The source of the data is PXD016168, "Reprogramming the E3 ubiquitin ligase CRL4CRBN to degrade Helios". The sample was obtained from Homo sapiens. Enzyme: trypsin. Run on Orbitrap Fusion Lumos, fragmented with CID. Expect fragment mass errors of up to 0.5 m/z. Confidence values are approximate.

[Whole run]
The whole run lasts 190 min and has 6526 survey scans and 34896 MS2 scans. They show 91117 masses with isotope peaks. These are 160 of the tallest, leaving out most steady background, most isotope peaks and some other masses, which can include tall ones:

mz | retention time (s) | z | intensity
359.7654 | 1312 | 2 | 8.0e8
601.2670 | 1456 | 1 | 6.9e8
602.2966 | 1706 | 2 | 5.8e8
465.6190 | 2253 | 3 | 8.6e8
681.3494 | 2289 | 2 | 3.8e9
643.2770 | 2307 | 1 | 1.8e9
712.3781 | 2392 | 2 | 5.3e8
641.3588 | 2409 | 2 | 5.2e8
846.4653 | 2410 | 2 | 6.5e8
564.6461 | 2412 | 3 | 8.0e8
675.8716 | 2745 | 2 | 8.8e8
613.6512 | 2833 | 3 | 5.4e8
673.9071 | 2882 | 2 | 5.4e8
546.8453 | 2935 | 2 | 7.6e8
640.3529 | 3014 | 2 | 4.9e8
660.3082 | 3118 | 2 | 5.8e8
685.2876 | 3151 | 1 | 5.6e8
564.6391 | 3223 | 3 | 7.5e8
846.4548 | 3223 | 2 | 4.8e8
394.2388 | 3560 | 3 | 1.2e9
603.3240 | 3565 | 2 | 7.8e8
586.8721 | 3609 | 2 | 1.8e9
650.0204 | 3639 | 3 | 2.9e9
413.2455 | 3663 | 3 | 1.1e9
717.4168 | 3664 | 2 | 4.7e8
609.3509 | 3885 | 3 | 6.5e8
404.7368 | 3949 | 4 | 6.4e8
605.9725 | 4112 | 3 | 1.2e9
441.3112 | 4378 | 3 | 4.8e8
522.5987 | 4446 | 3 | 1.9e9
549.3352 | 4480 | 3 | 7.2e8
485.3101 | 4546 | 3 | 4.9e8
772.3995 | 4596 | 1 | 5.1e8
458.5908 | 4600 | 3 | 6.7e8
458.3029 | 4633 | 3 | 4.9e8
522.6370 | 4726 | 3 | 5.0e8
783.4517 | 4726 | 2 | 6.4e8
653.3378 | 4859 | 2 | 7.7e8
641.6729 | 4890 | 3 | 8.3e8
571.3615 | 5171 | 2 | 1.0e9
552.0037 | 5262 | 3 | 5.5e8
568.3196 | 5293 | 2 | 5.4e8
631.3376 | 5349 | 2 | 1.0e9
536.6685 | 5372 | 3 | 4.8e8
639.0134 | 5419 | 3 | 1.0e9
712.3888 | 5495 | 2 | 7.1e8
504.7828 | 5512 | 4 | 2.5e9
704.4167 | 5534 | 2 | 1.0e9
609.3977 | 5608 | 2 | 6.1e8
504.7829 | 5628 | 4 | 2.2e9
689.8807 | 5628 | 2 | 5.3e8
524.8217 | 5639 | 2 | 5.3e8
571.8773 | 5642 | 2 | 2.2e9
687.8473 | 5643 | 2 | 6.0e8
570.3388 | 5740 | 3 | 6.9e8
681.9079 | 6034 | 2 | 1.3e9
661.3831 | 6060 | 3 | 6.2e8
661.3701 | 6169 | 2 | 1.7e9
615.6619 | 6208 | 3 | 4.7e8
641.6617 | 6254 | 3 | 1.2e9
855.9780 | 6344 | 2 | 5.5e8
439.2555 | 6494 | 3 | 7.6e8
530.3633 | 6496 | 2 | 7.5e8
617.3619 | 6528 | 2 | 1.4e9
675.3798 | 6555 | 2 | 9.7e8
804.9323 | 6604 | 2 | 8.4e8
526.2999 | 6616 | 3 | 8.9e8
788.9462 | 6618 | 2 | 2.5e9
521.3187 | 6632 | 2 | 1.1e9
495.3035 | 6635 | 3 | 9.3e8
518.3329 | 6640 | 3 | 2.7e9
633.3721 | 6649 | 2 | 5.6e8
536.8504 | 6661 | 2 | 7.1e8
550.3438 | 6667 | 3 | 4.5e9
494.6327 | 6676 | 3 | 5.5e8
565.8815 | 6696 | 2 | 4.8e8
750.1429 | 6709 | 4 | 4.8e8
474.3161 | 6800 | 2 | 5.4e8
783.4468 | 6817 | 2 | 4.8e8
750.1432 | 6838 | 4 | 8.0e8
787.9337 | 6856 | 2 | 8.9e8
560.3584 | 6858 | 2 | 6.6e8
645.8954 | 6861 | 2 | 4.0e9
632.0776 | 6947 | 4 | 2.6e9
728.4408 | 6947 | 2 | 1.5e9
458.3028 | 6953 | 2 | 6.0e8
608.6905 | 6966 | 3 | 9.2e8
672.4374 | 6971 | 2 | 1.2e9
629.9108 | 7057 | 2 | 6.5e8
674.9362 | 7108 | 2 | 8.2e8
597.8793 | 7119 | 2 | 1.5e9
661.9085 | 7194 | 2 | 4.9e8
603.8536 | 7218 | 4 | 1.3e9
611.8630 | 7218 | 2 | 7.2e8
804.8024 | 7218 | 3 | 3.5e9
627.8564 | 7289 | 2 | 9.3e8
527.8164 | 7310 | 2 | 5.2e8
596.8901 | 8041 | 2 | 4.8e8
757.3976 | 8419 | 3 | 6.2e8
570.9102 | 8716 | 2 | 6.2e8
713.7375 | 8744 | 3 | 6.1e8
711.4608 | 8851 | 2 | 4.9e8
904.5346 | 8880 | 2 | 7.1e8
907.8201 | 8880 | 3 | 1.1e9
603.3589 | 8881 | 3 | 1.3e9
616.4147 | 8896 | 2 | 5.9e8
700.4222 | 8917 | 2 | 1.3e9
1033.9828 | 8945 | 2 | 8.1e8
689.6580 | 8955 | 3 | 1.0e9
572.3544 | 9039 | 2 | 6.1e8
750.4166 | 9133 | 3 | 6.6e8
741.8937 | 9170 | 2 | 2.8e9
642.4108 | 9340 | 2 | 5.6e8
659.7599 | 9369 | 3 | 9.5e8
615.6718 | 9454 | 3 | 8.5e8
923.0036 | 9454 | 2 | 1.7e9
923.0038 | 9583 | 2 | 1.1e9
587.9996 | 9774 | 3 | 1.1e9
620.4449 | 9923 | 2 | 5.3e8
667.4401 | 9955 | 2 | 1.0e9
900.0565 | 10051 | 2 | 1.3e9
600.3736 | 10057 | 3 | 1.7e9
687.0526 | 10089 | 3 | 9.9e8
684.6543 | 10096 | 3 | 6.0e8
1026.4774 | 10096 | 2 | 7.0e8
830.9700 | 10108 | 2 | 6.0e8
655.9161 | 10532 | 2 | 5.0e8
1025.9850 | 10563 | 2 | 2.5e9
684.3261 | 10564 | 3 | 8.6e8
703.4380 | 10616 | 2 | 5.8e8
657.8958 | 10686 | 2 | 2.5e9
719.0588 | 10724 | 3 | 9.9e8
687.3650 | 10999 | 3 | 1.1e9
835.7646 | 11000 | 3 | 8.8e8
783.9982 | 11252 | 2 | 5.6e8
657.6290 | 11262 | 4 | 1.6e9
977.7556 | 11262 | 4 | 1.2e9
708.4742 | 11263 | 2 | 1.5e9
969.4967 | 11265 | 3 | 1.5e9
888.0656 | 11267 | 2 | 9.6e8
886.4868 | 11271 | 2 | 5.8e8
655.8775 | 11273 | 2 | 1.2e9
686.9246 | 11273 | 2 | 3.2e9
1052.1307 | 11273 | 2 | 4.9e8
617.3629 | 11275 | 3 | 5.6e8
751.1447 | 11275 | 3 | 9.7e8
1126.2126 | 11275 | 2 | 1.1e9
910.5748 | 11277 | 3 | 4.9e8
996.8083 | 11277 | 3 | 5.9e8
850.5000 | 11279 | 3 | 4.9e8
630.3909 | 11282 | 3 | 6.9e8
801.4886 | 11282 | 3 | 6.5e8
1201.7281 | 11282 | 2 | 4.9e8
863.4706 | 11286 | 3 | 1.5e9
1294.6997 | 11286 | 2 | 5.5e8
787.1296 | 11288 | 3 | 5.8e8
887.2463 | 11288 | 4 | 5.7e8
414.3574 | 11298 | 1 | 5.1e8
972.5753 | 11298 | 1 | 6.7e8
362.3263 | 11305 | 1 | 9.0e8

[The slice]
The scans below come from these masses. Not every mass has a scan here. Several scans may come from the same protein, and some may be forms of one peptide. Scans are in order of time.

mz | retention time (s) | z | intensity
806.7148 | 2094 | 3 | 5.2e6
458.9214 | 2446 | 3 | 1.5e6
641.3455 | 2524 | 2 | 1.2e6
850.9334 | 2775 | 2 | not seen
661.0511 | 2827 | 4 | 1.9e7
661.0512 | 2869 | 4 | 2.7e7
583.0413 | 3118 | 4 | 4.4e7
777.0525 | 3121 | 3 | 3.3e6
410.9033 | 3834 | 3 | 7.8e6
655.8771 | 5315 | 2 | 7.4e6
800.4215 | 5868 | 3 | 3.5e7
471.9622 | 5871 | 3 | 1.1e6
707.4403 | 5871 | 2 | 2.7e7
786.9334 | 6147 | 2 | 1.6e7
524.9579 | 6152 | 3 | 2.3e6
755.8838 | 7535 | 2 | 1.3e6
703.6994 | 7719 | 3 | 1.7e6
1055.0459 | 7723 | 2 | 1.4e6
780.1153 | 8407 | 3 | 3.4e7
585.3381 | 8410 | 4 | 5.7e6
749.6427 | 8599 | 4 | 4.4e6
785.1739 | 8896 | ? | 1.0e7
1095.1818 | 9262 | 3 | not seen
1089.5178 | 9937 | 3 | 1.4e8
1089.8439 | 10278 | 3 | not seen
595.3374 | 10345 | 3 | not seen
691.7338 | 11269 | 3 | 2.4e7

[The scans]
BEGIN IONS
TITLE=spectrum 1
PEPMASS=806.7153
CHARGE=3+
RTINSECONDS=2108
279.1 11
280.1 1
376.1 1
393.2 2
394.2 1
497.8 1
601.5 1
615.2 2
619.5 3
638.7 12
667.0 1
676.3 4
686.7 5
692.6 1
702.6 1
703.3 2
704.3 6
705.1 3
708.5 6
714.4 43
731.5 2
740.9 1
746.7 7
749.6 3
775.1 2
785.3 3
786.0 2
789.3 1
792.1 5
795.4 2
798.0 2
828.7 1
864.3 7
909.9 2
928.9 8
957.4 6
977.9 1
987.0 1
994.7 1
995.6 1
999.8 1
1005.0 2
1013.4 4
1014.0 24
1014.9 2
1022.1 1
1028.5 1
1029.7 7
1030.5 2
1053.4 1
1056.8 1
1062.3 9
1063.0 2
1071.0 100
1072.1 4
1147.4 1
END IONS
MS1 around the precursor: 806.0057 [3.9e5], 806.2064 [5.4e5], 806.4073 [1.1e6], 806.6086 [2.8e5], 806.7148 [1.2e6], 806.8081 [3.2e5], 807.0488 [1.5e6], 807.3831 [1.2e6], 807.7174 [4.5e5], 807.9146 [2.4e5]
Shortlist:
  (+229.16)-TGSGGPGNHPHGPDASAEGLNPY 99%
Protein: Fermitin family homolog 3 (FERMT3, Q86UX7)
Peak assignments: [(279.1, "y2"), (393.2, "y3"), (638.7, "b19+++"), (714.4, "b21+++"), (749.6, "b14++"), (864.3, "b17++"), (1071.0, "b21++")]

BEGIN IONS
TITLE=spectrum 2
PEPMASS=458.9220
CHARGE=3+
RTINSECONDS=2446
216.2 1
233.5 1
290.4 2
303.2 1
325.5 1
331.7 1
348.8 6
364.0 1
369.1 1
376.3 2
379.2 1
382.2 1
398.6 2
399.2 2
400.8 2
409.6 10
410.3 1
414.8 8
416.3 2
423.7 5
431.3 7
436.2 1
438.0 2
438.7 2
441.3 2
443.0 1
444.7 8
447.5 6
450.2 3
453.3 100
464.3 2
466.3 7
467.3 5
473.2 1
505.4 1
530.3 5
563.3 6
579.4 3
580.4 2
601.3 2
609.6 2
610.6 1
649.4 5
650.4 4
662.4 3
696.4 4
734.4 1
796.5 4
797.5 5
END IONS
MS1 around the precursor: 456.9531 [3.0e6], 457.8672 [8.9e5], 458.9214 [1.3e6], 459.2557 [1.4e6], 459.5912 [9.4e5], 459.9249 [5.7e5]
Shortlist:
  (+229.16)-AYGQFIGPHR 95%
Protein: Thioredoxin reductase 1, cytoplasmic (TXNRD1, Q16881)
Peak assignments: [(453.3, "prec-H2O+++"), (466.3, "y4"), (579.4, "y5"), (649.4, "b4"), (796.5, "b5")]

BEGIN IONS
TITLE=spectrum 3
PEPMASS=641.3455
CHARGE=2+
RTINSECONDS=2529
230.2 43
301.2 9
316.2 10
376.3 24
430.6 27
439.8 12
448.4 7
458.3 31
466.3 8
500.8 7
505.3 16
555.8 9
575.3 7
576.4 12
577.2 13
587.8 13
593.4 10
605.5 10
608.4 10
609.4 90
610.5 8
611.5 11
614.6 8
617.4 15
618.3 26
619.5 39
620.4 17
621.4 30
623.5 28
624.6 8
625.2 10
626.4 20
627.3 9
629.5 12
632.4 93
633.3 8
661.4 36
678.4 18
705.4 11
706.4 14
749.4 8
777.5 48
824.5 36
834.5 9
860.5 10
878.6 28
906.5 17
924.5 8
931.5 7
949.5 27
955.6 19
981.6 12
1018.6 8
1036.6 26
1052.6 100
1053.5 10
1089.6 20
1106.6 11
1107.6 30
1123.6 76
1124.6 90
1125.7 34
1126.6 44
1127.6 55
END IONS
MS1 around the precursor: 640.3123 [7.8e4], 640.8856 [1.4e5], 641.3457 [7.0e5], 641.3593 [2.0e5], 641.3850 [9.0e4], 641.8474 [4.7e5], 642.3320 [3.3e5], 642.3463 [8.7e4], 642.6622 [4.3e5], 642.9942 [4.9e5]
Shortlist:
  (+229.16)-PMYGVTASAR 99%
Protein: Three-prime repair exonuclease 1 (TREX1, Q9NSU2)
Peak assignments: [(316.2, "y3-NH3"), (458.3, "b2"), (505.3, "y5"), (593.4, "a3"), (621.4, "b3"), (632.4, "prec-H2O++"), (661.4, "y7"), (678.4, "b4"), (749.4, "a5"), (777.5, "b5"), (824.5, "y8"), (860.5, "b6-H2O"), (878.6, "b6"), (931.5, "b7-H2O"), (949.5, "b7"), (955.6, "y9"), (1018.6, "b8-H2O"), (1036.6, "b8"), (1089.6, "b9-H2O"), (1107.6, "b9")]

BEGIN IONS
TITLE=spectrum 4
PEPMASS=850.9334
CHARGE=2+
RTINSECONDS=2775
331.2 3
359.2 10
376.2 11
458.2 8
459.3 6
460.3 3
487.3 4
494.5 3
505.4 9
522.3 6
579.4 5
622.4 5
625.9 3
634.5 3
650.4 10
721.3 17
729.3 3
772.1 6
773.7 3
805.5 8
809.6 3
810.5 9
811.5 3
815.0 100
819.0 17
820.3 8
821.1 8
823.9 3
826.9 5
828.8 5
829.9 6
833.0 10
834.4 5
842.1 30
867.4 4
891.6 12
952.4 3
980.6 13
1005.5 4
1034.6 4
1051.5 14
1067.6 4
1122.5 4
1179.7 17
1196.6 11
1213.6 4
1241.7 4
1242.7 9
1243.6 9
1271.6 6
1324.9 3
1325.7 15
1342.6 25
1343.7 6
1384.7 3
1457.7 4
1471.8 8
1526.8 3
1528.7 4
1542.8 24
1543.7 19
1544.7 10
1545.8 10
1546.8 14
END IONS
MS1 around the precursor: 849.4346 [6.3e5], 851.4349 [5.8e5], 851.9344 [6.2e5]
Shortlist:
  (+229.16)-EYGAC(+57.02)GLSEEK(+229.16) 99%
Protein: Thioredoxin reductase 1, cytoplasmic (TXNRD1, Q16881)
Peak assignments: [(331.2, "a1"), (359.2, "b1"), (376.2, "y1"), (487.3, "y2-H2O"), (494.5, "a2"), (505.4, "y2"), (522.3, "b2"), (579.4, "b3"), (622.4, "a4"), (634.5, "y3"), (650.4, "b4"), (721.3, "y4"), (810.5, "b5"), (811.5, "b5 iso1"), (834.4, "y5"), (842.1, "prec-H2O++"), (867.4, "b6"), (891.6, "y6"), (980.6, "b7"), (1034.6, "y7-NH3"), (1051.5, "y7"), (1067.6, "b8"), (1122.5, "y8"), (1179.7, "y9"), (1196.6, "b9"), (1325.7, "b10"), (1342.6, "y10"), (1343.7, "y10 iso1")]

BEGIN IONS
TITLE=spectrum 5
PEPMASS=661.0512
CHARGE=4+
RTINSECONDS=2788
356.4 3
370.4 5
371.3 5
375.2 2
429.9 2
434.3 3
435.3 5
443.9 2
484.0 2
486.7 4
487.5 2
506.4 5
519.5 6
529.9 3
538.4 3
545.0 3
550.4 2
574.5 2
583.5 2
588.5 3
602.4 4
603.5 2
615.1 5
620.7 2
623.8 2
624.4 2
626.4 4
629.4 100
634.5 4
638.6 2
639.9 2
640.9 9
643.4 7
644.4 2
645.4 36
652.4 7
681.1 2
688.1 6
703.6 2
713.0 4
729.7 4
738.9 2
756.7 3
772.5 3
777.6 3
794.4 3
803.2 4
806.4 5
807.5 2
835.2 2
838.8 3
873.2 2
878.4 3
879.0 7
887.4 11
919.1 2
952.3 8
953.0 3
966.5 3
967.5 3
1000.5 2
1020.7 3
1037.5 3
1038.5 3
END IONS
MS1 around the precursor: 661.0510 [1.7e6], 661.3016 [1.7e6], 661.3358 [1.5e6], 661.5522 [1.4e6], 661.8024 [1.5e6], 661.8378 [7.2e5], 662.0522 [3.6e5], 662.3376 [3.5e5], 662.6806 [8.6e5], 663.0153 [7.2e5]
Shortlist:
  (+229.16)-GM(+15.99)PAHFSDSAQTEAC(+57.02)YHMLSR 99%
Protein: Fermitin family homolog 3 (FERMT3, Q86UX7)
Peak assignments: [(375.2, "y3"), (434.3, "b2"), (506.4, "y4"), (602.4, "b4"), (603.5, "b4 iso1"), (629.4, "y16-H2O+++ or y16-NH3+++"), (643.4, "y5"), (644.4, "y5 iso1"), (806.4, "y6"), (807.5, "y6 iso1"), (966.5, "y7"), (1037.5, "y8"), (1038.5, "y8 iso1")]

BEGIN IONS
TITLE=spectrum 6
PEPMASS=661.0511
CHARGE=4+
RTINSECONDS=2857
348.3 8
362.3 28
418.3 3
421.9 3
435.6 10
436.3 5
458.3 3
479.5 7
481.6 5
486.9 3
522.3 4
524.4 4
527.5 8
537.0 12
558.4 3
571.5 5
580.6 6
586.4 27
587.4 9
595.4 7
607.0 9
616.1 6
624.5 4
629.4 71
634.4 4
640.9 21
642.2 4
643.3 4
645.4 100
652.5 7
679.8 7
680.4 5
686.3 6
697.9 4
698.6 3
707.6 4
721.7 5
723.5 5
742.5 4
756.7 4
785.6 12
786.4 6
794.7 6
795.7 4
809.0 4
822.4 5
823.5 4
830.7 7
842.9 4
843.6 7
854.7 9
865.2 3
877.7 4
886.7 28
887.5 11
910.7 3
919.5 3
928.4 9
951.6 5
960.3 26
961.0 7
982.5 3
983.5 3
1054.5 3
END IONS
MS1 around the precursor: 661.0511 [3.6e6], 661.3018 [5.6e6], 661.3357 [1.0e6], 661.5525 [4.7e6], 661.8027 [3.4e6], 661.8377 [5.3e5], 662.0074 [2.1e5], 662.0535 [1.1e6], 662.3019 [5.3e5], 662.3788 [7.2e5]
Shortlist:
  (+229.16)-GMPAHFSDSAQTEAC(+57.02)YHM(+15.99)LSR 99%
Protein: Fermitin family homolog 3 (FERMT3, Q86UX7)
Peak assignments: [(362.3, "b5++"), (418.3, "b2"), (435.6, "b6++"), (522.3, "y4"), (527.5, "y8++"), (537.0, "b8++"), (586.4, "b4"), (587.4, "b4 iso1"), (607.0, "b10-H2O++"), (723.5, "b5"), (785.6, "y13++"), (822.4, "y6"), (842.9, "y14++"), (886.7, "y15++"), (960.3, "y16++"), (982.5, "y7"), (1054.5, "b8-H2O")]

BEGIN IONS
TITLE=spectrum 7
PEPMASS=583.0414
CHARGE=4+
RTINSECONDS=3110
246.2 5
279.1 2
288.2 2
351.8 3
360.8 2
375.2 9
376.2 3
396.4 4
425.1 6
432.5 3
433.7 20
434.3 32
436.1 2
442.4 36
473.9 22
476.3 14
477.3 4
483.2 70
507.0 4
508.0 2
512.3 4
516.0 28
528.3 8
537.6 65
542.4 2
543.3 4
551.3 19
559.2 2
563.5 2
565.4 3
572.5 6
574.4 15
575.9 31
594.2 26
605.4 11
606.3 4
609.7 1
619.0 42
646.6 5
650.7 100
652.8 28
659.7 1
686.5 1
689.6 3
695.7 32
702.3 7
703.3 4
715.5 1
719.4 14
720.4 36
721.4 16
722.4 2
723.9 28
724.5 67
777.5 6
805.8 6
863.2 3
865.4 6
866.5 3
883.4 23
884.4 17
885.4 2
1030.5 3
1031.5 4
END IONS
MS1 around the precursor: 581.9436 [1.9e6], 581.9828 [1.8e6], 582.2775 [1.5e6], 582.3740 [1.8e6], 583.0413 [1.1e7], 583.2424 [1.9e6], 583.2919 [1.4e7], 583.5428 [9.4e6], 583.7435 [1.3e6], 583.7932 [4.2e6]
Shortlist:
  (+229.16)-RPEHGGPPELFYDETEAR 99%
Protein: 18S rRNA (guanine-N(7))-methyltransferase (BUD23, O43709)
Peak assignments: [(246.2, "y2"), (375.2, "y3"), (376.2, "y3 iso1"), (434.3, "b10+++"), (442.4, "y7++"), (476.3, "y4"), (477.3, "y4 iso1"), (483.2, "b11+++ or b2"), (516.0, "y8++"), (537.6, "b12+++"), (572.5, "y9++"), (575.9, "b13+++"), (594.2, "b9++"), (605.4, "y5"), (606.3, "y5 iso1"), (619.0, "b14+++"), (650.7, "b10++"), (695.7, "b16+++"), (702.3, "y6-H2O"), (719.4, "b17+++"), (720.4, "y6"), (721.4, "y6 iso1"), (723.9, "b11++"), (863.2, "b13++"), (865.4, "y7-H2O"), (866.5, "y7-H2O iso1"), (883.4, "y7"), (1030.5, "y8")]

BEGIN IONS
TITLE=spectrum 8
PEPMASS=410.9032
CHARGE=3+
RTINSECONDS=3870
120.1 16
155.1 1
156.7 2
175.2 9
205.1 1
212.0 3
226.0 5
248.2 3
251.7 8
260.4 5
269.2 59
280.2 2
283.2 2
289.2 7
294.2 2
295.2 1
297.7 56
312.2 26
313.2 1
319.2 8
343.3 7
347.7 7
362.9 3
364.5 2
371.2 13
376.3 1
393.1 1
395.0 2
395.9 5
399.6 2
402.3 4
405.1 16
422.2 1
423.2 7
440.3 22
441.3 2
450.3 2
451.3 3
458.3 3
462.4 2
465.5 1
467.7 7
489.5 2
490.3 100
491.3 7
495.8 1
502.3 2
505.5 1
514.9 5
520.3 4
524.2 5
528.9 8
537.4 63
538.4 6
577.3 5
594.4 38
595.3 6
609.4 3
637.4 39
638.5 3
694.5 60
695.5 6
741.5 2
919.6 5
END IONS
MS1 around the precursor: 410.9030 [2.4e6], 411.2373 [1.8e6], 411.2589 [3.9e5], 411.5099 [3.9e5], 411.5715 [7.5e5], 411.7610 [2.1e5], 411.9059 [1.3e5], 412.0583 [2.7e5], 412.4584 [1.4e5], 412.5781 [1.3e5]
Shortlist:
  (+229.16)-LFFGPQHR 99%
Protein: Fermitin family homolog 3 (FERMT3, Q86UX7)
Peak assignments: [(120.1, "imm(F)"), (156.7, "y2++"), (175.2, "y1"), (269.2, "y4++"), (294.2, "y2-H2O"), (297.7, "y5++"), (312.2, "y2"), (343.3, "b1"), (347.7, "b4++"), (371.2, "y6++"), (405.1, "prec-H2O+++"), (440.3, "y3"), (441.3, "y3 iso1"), (451.3, "b6-H2O++"), (490.3, "b2"), (491.3, "b2 iso1"), (528.9, "b7++"), (537.4, "y4"), (538.4, "y4 iso1"), (594.4, "y5"), (595.3, "y5 iso1"), (609.4, "a3"), (637.4, "b3"), (638.5, "b3 iso1"), (694.5, "b4"), (695.5, "b4 iso1"), (741.5, "y6"), (919.6, "b6")]

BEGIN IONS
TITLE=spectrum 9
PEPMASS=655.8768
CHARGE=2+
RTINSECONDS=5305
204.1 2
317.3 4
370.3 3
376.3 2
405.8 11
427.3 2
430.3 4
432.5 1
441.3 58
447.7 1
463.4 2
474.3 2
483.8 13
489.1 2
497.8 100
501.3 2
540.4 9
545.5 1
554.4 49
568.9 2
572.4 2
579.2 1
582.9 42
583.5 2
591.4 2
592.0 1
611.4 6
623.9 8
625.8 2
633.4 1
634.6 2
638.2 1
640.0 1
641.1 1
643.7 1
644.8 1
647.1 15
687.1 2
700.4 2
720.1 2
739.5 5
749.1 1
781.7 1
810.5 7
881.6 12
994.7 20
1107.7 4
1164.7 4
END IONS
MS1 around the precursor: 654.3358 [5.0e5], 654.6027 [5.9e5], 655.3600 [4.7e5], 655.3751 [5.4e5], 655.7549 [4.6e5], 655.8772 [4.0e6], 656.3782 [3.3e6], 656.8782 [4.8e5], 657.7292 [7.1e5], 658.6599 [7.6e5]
Shortlist:
  (+229.16)-LMHQAALLGQ 99%
Protein: Thioredoxin reductase 1, cytoplasmic (TXNRD1, Q16881) (or a close relative)
Peak assignments: [(204.1, "y2"), (317.3, "y3"), (405.8, "b5++"), (430.3, "y4"), (441.3, "b6++"), (497.8, "b7++"), (501.3, "y5"), (554.4, "b8++"), (582.9, "b9++"), (583.5, "a3"), (611.4, "b3"), (647.1, "prec-H2O++"), (739.5, "b4"), (810.5, "b5"), (881.6, "b6"), (994.7, "b7"), (1107.7, "b8"), (1164.7, "b9")]

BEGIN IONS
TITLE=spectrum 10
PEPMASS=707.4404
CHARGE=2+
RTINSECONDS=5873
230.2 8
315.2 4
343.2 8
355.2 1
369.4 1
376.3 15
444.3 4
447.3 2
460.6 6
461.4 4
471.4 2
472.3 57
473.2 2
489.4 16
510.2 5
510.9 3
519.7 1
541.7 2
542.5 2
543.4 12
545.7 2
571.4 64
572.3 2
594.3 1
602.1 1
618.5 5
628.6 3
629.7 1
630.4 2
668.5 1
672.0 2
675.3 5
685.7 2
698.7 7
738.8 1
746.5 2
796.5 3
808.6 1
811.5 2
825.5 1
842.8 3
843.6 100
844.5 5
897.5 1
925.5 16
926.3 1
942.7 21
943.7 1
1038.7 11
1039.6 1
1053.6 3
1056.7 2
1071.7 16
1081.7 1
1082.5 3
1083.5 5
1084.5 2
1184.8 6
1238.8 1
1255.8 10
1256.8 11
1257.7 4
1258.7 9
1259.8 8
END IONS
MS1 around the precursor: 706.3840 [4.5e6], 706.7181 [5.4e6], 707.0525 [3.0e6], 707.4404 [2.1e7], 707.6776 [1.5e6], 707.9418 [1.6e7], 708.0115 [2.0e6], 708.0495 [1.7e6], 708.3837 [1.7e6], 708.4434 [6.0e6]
Shortlist:
  (+229.16)-LEVPQEIK(+229.16) 99%
Protein: Methylenetetrahydrofolate reductase (NADPH) (MTHFR, P42898)
Peak assignments: [(315.2, "a1"), (343.2, "b1"), (376.3, "y1"), (444.3, "a2"), (472.3, "b2"), (473.2, "b2 iso1"), (489.4, "y2"), (543.4, "a3"), (571.4, "b3"), (572.3, "b3 iso1"), (618.5, "y3"), (698.7, "prec-H2O++"), (746.5, "y4"), (796.5, "b5"), (843.6, "y5"), (844.5, "y5 iso1"), (925.5, "b6"), (942.7, "y6"), (943.7, "y6 iso1"), (1038.7, "b7"), (1039.6, "b7 iso1"), (1053.6, "y7-H2O"), (1071.7, "y7")]

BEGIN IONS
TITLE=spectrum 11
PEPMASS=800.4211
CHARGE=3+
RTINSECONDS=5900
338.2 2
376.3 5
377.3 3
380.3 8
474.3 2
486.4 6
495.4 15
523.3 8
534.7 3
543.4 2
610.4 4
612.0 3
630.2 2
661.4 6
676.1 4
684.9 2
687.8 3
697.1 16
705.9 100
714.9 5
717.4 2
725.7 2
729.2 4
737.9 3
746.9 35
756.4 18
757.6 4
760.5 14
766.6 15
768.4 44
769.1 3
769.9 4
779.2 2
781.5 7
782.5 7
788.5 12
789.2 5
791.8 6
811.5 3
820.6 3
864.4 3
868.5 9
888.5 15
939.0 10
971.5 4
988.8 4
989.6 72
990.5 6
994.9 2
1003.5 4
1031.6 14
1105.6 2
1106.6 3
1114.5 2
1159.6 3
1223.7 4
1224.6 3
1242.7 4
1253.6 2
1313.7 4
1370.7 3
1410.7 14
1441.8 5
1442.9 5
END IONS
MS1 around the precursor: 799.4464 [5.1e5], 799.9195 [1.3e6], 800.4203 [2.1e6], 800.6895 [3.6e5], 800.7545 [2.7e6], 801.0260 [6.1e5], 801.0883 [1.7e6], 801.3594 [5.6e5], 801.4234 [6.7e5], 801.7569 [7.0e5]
Shortlist:
  (+229.16)-ASC(+57.02)LVQTPPGQYSGNSFK(+229.16) 99%
Protein: Cell division cycle 7-related protein kinase (CDC7, O00311)
Peak assignments: [(376.3, "y1"), (495.4, "b7++"), (523.3, "y2"), (610.4, "y3"), (661.4, "b4"), (684.9, "b11++"), (697.1, "y11-H2O++"), (705.9, "y11++"), (756.4, "y12++"), (760.5, "b5"), (766.6, "b12++"), (781.5, "y5"), (820.6, "y13++"), (868.5, "y6"), (888.5, "b6"), (939.0, "b16++"), (971.5, "b7-H2O"), (989.6, "b7"), (990.5, "b7 iso1"), (1003.5, "b17-H2O++"), (1031.6, "y7"), (1159.6, "y8"), (1223.7, "b10-NH3"), (1224.6, "b10-NH3 iso1"), (1313.7, "y10"), (1410.7, "y11")]

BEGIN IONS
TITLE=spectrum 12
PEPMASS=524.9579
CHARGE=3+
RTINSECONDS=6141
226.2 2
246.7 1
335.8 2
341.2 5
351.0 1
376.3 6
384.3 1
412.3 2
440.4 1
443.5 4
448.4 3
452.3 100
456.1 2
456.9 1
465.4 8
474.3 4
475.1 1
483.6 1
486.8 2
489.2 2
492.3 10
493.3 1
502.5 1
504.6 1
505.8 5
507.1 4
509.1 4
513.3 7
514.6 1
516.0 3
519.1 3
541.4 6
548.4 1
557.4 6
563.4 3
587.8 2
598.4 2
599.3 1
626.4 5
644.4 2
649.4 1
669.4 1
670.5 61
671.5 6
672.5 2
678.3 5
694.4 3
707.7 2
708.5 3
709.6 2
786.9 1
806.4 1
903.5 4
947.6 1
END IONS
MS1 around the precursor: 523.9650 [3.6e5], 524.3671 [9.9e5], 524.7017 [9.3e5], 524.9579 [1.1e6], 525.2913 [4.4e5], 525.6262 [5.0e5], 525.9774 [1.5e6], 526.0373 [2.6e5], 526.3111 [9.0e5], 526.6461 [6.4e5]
Shortlist:
  (+229.16)-VDLLPQDAPGYR 99%
Protein: Nitric oxide-associated protein 1 (NOA1, Q8NC60)
Peak assignments: [(448.4, "b6++"), (452.3, "y8++"), (474.3, "y4-H2O"), (492.3, "y4"), (493.3, "y4 iso1"), (505.8, "b7++"), (541.4, "b8++"), (557.4, "b3"), (563.4, "y5"), (670.5, "b4"), (671.5, "b4 iso1"), (678.3, "y6"), (806.4, "y7"), (903.5, "y8")]

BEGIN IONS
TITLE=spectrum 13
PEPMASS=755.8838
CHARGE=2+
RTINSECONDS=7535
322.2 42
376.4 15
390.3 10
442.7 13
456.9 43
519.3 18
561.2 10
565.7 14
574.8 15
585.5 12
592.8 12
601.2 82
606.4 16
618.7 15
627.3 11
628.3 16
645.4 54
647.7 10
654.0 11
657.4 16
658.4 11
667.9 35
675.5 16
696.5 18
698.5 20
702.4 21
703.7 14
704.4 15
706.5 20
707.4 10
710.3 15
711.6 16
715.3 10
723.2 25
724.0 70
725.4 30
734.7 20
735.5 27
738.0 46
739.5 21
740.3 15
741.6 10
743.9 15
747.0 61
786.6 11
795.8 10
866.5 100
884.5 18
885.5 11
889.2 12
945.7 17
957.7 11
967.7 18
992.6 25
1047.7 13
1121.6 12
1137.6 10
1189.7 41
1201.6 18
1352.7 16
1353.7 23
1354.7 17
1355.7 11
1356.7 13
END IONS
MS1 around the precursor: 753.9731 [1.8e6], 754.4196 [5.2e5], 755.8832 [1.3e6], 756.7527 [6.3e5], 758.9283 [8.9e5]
Shortlist:
  (+229.16)-C(+57.02)ESFLPPEFR 95%
Protein: TBC1 domain family member 25 (TBC1D25, Q3MII6)
Peak assignments: [(322.2, "y2"), (390.3, "b1"), (519.3, "b2"), (606.4, "b3"), (627.3, "y5-H2O"), (628.3, "y5-NH3"), (645.4, "y5"), (725.4, "a4"), (747.0, "prec-H2O++"), (866.5, "b5"), (992.6, "y8"), (1121.6, "y9"), (1189.7, "b8")]

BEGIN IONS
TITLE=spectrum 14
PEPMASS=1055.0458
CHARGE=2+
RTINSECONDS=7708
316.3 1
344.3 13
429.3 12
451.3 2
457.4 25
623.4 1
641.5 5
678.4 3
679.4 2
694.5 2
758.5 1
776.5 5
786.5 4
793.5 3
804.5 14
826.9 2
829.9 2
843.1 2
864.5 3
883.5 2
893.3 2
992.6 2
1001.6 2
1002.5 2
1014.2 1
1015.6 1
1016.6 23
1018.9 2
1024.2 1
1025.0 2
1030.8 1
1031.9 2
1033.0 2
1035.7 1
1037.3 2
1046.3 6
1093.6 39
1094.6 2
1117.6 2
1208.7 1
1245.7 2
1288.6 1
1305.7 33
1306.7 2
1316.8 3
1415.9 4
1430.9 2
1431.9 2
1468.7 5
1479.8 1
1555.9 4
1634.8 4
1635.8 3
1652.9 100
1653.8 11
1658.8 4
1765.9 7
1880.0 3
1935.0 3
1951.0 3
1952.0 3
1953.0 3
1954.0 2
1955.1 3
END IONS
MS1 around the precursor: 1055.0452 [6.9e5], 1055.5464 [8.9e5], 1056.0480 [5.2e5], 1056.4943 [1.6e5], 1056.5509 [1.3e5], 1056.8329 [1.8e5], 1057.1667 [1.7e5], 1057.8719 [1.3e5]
Shortlist:
  (+229.16)-NIPSYPDTQAVNEYLR 99%
Protein: Alsin (ALS2, Q96Q42)
Peak assignments: [(344.3, "b1"), (429.3, "a2"), (457.4, "b2"), (641.5, "b4"), (694.5, "y5"), (786.5, "b5-H2O"), (793.5, "y6"), (804.5, "b5"), (864.5, "y7"), (1016.6, "b7"), (1046.3, "prec-H2O++"), (1093.6, "y9"), (1094.6, "y9 iso1"), (1117.6, "b8"), (1245.7, "b9"), (1305.7, "y11"), (1306.7, "y11 iso1"), (1316.8, "b10"), (1415.9, "b11"), (1468.7, "y12"), (1555.9, "y13"), (1634.8, "y14-H2O"), (1652.9, "y14"), (1653.8, "y14 iso1"), (1658.8, "b13"), (1765.9, "y15"), (1935.0, "b15")]

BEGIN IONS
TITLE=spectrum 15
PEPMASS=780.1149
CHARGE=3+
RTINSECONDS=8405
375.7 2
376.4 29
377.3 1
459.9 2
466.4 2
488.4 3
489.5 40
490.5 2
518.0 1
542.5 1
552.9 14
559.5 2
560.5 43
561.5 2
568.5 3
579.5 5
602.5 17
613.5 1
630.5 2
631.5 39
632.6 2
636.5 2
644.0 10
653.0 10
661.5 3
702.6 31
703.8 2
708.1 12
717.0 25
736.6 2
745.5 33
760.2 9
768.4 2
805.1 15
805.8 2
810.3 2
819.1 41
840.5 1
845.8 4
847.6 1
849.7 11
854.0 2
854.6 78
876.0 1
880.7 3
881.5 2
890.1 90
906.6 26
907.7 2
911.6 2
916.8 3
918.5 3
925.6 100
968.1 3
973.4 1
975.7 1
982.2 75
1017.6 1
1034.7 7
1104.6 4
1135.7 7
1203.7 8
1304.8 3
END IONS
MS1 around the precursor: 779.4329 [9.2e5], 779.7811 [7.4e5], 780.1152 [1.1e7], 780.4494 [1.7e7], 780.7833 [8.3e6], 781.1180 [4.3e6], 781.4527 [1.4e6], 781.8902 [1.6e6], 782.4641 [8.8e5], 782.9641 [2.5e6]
Shortlist:
  (+229.16)-HVLGPNAGEVTQGFAAALK(+229.16) 99%
Protein: Thioredoxin reductase 1, cytoplasmic (TXNRD1, Q16881)
Peak assignments: [(376.4, "y1"), (377.3, "y1 iso1"), (459.9, "b7++"), (466.4, "b2"), (488.4, "b8++"), (489.5, "y2"), (490.5, "y2 iso1"), (552.9, "b9++"), (560.5, "y3"), (568.5, "y9++"), (579.5, "b3"), (602.5, "b10++"), (631.5, "y4"), (632.6, "y4 iso1"), (636.5, "b4"), (644.0, "b11-H2O++"), (653.0, "b11++"), (702.6, "y5"), (703.8, "y5 iso1"), (708.1, "b12-H2O++"), (717.0, "b12++"), (745.5, "b13++"), (819.1, "b14++"), (847.6, "b6"), (849.7, "y6"), (854.6, "b15++"), (880.7, "y16++"), (890.1, "b16++"), (906.6, "y7"), (907.7, "y7 iso1"), (918.5, "b7"), (925.6, "b17++"), (982.2, "b18++"), (1034.7, "y8"), (1104.6, "b9"), (1135.7, "y9"), (1203.7, "b10"), (1304.8, "b11")]

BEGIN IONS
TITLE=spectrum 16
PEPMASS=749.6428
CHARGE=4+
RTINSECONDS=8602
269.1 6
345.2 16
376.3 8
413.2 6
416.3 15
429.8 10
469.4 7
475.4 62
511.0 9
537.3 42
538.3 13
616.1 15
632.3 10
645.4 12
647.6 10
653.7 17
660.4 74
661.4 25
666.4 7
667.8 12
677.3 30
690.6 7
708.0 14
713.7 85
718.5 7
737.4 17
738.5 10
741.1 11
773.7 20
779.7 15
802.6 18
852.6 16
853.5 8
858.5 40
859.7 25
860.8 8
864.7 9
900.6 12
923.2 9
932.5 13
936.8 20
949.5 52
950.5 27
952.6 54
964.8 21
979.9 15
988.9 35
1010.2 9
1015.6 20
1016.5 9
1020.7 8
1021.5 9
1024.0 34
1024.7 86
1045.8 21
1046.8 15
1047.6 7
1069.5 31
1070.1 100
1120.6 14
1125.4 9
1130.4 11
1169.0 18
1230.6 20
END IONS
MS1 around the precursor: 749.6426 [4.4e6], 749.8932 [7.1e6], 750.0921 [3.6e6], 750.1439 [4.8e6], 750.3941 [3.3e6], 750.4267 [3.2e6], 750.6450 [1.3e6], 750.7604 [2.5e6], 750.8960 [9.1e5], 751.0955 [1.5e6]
Shortlist:
  (+229.16)-SVPFPTPLEAEIAHGSLAPDAEPHQR 99%
Protein: EKC/KEOPS complex subunit LAGE3 (LAGE3, Q14657)
Peak assignments: [(269.1, "y4++"), (416.3, "b2"), (475.4, "y8++"), (511.0, "y9++"), (537.3, "y4"), (538.3, "y4 iso1"), (660.4, "b4"), (661.4, "b4 iso1"), (666.4, "y5"), (708.0, "y13++"), (713.7, "y20+++"), (737.4, "y6"), (738.5, "y6 iso1"), (779.7, "y22+++"), (858.5, "b6"), (859.7, "b6 iso1"), (864.7, "y16++"), (923.2, "b16-H2O++"), (949.5, "y8"), (950.5, "y8 iso1"), (964.8, "y18++"), (988.9, "b17++"), (1020.7, "y9"), (1024.0, "b18++"), (1069.5, "y20++"), (1130.4, "b20++"), (1169.0, "y22++"), (1230.6, "b22++")]

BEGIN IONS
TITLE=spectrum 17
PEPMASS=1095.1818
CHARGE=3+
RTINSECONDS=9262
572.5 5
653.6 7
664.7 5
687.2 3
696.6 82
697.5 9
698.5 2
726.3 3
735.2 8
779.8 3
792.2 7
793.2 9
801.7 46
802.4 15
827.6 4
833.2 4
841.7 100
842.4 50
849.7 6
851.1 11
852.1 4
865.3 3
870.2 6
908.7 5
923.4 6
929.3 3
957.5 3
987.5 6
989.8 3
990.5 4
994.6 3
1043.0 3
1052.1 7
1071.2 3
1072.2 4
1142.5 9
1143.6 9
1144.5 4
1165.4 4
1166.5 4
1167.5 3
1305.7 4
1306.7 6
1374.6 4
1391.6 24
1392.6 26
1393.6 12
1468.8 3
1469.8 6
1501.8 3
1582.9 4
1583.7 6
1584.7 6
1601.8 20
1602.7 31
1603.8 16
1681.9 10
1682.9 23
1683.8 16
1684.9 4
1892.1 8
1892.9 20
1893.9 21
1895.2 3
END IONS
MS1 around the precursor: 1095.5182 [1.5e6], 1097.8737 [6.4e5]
Shortlist:
  (+229.16)-LLNQEEGEYYNVPIPEGDEEGNM(+15.99)ELR isolated at M+1 60%
  (+229.16)-LLNQEEGEYYNVPIPEGDEEGN(+0.98)M(+15.99)ELR 15%
  (+229.16)-LLNQEEGEYYN(+0.98)VPIPEGDEEGNM(+15.99)ELR 5%
Protein: Protein kinase C alpha type (PRKCA, P17252), if the peptide is right
Peak assignments under the best match: [(696.6, "y12++"), (801.7, "y14++"), (827.6, "b5"), (841.7, "b12++"), (851.1, "y15++"), (989.8, "y17++"), (1071.2, "y18++"), (1142.5, "b8"), (1165.4, "y10"), (1166.5, "y10 iso1"), (1305.7, "b9"), (1374.6, "y12-NH3"), (1391.6, "y12"), (1468.8, "b10"), (1582.9, "b11"), (1583.7, "y14-H2O"), (1601.8, "y14"), (1681.9, "b12"), (1682.9, "y15-H2O"), (1683.8, "y15-H2O iso1"), (1892.1, "b14")]

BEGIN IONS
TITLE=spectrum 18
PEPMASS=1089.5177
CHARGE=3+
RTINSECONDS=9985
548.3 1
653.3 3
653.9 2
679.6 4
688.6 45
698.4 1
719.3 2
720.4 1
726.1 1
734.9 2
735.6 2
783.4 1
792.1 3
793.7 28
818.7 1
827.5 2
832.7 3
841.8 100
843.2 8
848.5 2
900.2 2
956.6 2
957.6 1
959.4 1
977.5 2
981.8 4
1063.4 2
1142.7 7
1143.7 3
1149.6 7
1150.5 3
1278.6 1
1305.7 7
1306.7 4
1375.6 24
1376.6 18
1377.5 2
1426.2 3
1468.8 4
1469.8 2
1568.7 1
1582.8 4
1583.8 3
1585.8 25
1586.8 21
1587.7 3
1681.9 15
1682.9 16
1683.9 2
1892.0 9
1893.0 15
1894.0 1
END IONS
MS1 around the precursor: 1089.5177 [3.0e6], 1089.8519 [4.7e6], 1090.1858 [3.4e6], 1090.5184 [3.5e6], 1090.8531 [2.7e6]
Shortlist:
  (+229.16)-LLNQEEGEYYNVPIPEGDEEGNMELR 99%
Protein: Protein kinase C alpha type (PRKCA, P17252)
Peak assignments: [(548.3, "y4"), (688.6, "y12++"), (719.3, "y6"), (720.4, "y6 iso1"), (793.7, "y14++"), (827.5, "b5"), (841.8, "b12++"), (843.2, "y15++"), (848.5, "y7"), (900.2, "y16++"), (956.6, "b6"), (957.6, "b6 iso1"), (977.5, "y8"), (981.8, "y17++"), (1142.7, "b8"), (1143.7, "b8 iso1"), (1149.6, "y10"), (1150.5, "y10 iso1"), (1278.6, "y11"), (1305.7, "b9"), (1306.7, "b9 iso1"), (1375.6, "y12"), (1376.6, "y12 iso1"), (1468.8, "b10"), (1469.8, "b10 iso1"), (1582.8, "b11"), (1583.8, "b11 iso1"), (1585.8, "y14"), (1586.8, "y14 iso1"), (1681.9, "b12"), (1682.9, "b12 iso1"), (1892.0, "b14")]

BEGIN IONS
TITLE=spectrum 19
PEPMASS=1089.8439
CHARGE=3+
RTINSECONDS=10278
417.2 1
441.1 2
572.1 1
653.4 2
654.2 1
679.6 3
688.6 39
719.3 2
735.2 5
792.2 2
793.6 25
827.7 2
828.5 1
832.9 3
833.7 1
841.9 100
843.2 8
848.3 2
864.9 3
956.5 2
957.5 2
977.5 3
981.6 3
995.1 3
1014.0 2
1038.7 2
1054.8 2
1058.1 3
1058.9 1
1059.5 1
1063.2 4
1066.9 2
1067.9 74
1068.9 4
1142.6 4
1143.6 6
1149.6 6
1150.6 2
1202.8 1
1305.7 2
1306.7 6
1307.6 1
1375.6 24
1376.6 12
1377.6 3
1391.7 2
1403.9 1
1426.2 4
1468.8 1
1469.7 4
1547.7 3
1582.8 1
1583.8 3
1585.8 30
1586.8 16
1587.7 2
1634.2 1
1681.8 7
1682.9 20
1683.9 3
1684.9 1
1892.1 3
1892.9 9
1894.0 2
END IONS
Against scan 18, this peptide measures about 0.98 Da heavier. The peaks in common include that scan's y8, y10, y12, y12++, y14, y14++, y15++ and y17++.
Shortlist:
  (+229.16)-LLN(+0.98)QEEGEYYNVPIPEGDEEGNMELR 65%
  (+229.16)-LLNQ(+0.98)EEGEYYNVPIPEGDEEGNMELR 20%
  (+229.16)-LLNQEEGEYYN(+0.98)VPIPEGDEEGNMELR 10%
The doubt is over which residue is modified.
Protein: Protein kinase C alpha type (PRKCA, P17252)
Peak assignments under the best match: [(688.6, "y12++"), (793.6, "y14++"), (841.9, "b12++"), (843.2, "y15++"), (977.5, "y8"), (981.6, "y17++"), (1063.2, "y18++"), (1143.6, "b8"), (1149.6, "y10"), (1150.6, "y10 iso1"), (1306.7, "b9"), (1307.6, "b9 iso1"), (1375.6, "y12"), (1376.6, "y12 iso1"), (1426.2, "b23++"), (1469.7, "b10"), (1583.8, "b11"), (1585.8, "y14"), (1586.8, "y14 iso1"), (1682.9, "b12"), (1683.9, "b12 iso1"), (1892.9, "b14"), (1894.0, "b14 iso1")]

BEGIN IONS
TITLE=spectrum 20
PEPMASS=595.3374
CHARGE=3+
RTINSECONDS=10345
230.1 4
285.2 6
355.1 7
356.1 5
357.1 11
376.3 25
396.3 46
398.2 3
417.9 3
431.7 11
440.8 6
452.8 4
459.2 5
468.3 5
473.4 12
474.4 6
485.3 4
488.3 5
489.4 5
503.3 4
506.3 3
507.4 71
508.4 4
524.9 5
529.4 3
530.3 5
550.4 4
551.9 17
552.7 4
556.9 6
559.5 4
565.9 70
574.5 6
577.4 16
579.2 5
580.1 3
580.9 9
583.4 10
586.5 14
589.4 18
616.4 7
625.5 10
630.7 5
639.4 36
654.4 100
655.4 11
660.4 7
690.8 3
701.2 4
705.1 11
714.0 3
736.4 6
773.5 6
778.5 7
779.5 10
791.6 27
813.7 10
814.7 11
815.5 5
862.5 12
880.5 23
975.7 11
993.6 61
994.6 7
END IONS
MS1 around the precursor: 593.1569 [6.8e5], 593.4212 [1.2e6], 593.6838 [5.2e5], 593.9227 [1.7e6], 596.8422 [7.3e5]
Shortlist:
  (+229.16)-SLWYTLHFMK(+229.16) 99%
Protein: GATOR2 complex protein MIOS (MIOS, Q9NXC5)
Peak assignments: [(376.3, "y1"), (396.3, "y4++"), (431.7, "b5-H2O++"), (440.8, "b5++"), (452.8, "y5++"), (503.3, "y6++"), (507.4, "y2"), (508.4, "y2 iso1"), (565.9, "b7++"), (589.4, "prec-H2O+++"), (616.4, "b3"), (639.4, "b8++"), (654.4, "y3"), (655.4, "y3 iso1"), (705.1, "b9++"), (773.5, "y4-H2O"), (779.5, "b4"), (791.6, "y4"), (862.5, "b5-H2O"), (880.5, "b5"), (975.7, "b6-H2O"), (993.6, "b6"), (994.6, "b6 iso1")]

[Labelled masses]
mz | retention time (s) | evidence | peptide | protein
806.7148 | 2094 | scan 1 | (+229.16)-TGSGGPGNHPHGPDASAEGLNPY | FERMT3
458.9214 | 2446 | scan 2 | (+229.16)-AYGQFIGPHR | TXNRD1
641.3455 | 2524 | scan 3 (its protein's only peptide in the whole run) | (+229.16)-PMYGVTASAR | TREX1 (rests on one peptide)
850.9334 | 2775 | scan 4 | (+229.16)-EYGAC(+57.02)GLSEEK(+229.16) | TXNRD1
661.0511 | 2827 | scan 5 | (+229.16)-GM(+15.99)PAHFSDSAQTEAC(+57.02)YHMLSR | FERMT3
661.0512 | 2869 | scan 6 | (+229.16)-GMPAHFSDSAQTEAC(+57.02)YHM(+15.99)LSR | FERMT3
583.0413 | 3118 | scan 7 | (+229.16)-RPEHGGPPELFYDETEAR | BUD23
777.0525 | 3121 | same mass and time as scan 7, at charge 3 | (+229.16)-RPEHGGPPELFYDETEAR | BUD23
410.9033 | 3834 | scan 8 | (+229.16)-LFFGPQHR | FERMT3
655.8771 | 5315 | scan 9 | (+229.16)-LMHQAALLGQ | TXNRD1 (or a close relative)
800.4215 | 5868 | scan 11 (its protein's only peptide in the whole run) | (+229.16)-ASC(+57.02)LVQTPPGQYSGNSFK(+229.16) | CDC7 (rests on one peptide)
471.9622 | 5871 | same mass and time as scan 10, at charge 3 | (+229.16)-LEVPQEIK(+229.16) | MTHFR
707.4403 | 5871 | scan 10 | (+229.16)-LEVPQEIK(+229.16) | MTHFR
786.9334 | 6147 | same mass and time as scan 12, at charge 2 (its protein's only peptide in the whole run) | (+229.16)-VDLLPQDAPGYR | NOA1 (rests on one peptide)
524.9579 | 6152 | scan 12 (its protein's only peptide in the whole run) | (+229.16)-VDLLPQDAPGYR | NOA1 (rests on one peptide)
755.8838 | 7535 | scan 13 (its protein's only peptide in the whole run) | (+229.16)-C(+57.02)ESFLPPEFR | TBC1D25 (rests on one peptide)
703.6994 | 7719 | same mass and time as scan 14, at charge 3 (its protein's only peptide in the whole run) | (+229.16)-NIPSYPDTQAVNEYLR | ALS2 (rests on one peptide)
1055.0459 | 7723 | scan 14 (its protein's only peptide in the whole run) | (+229.16)-NIPSYPDTQAVNEYLR | ALS2 (rests on one peptide)
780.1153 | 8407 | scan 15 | (+229.16)-HVLGPNAGEVTQGFAAALK(+229.16) | TXNRD1
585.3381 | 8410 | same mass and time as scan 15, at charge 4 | (+229.16)-HVLGPNAGEVTQGFAAALK(+229.16) | TXNRD1
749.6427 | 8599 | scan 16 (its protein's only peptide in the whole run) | (+229.16)-SVPFPTPLEAEIAHGSLAPDAEPHQR | LAGE3 (rests on one peptide)
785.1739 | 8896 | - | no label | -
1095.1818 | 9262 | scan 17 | (+229.16)-LLNQEEGEYYNVPIPEGDEEGNM(+15.99)ELR isolated at M+1 (uncertain) | PRKCA, if the peptide is right
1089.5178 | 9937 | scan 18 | (+229.16)-LLNQEEGEYYNVPIPEGDEEGNMELR | PRKCA
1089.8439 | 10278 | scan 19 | (+229.16)-LLN(+0.98)QEEGEYYNVPIPEGDEEGNMELR (site uncertain) | PRKCA
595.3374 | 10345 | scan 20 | (+229.16)-SLWYTLHFMK(+229.16) | MIOS
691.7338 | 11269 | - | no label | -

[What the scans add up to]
- Scans 1, 5, 6 and 8: 3 peptides of Fermitin family homolog 3 (FERMT3, Q86UX7). These scans cover residues 91-98, 180-200 and 482-504 of its 667 residues.
- Scans 2, 4, 9 and 15: 4 peptides of Thioredoxin reductase 1, cytoplasmic (TXNRD1, Q16881). These scans cover residues 219-228, 280-289, 529-539 and 589-607 of its 649 residues. 1 of the peptides could also come from a close relative.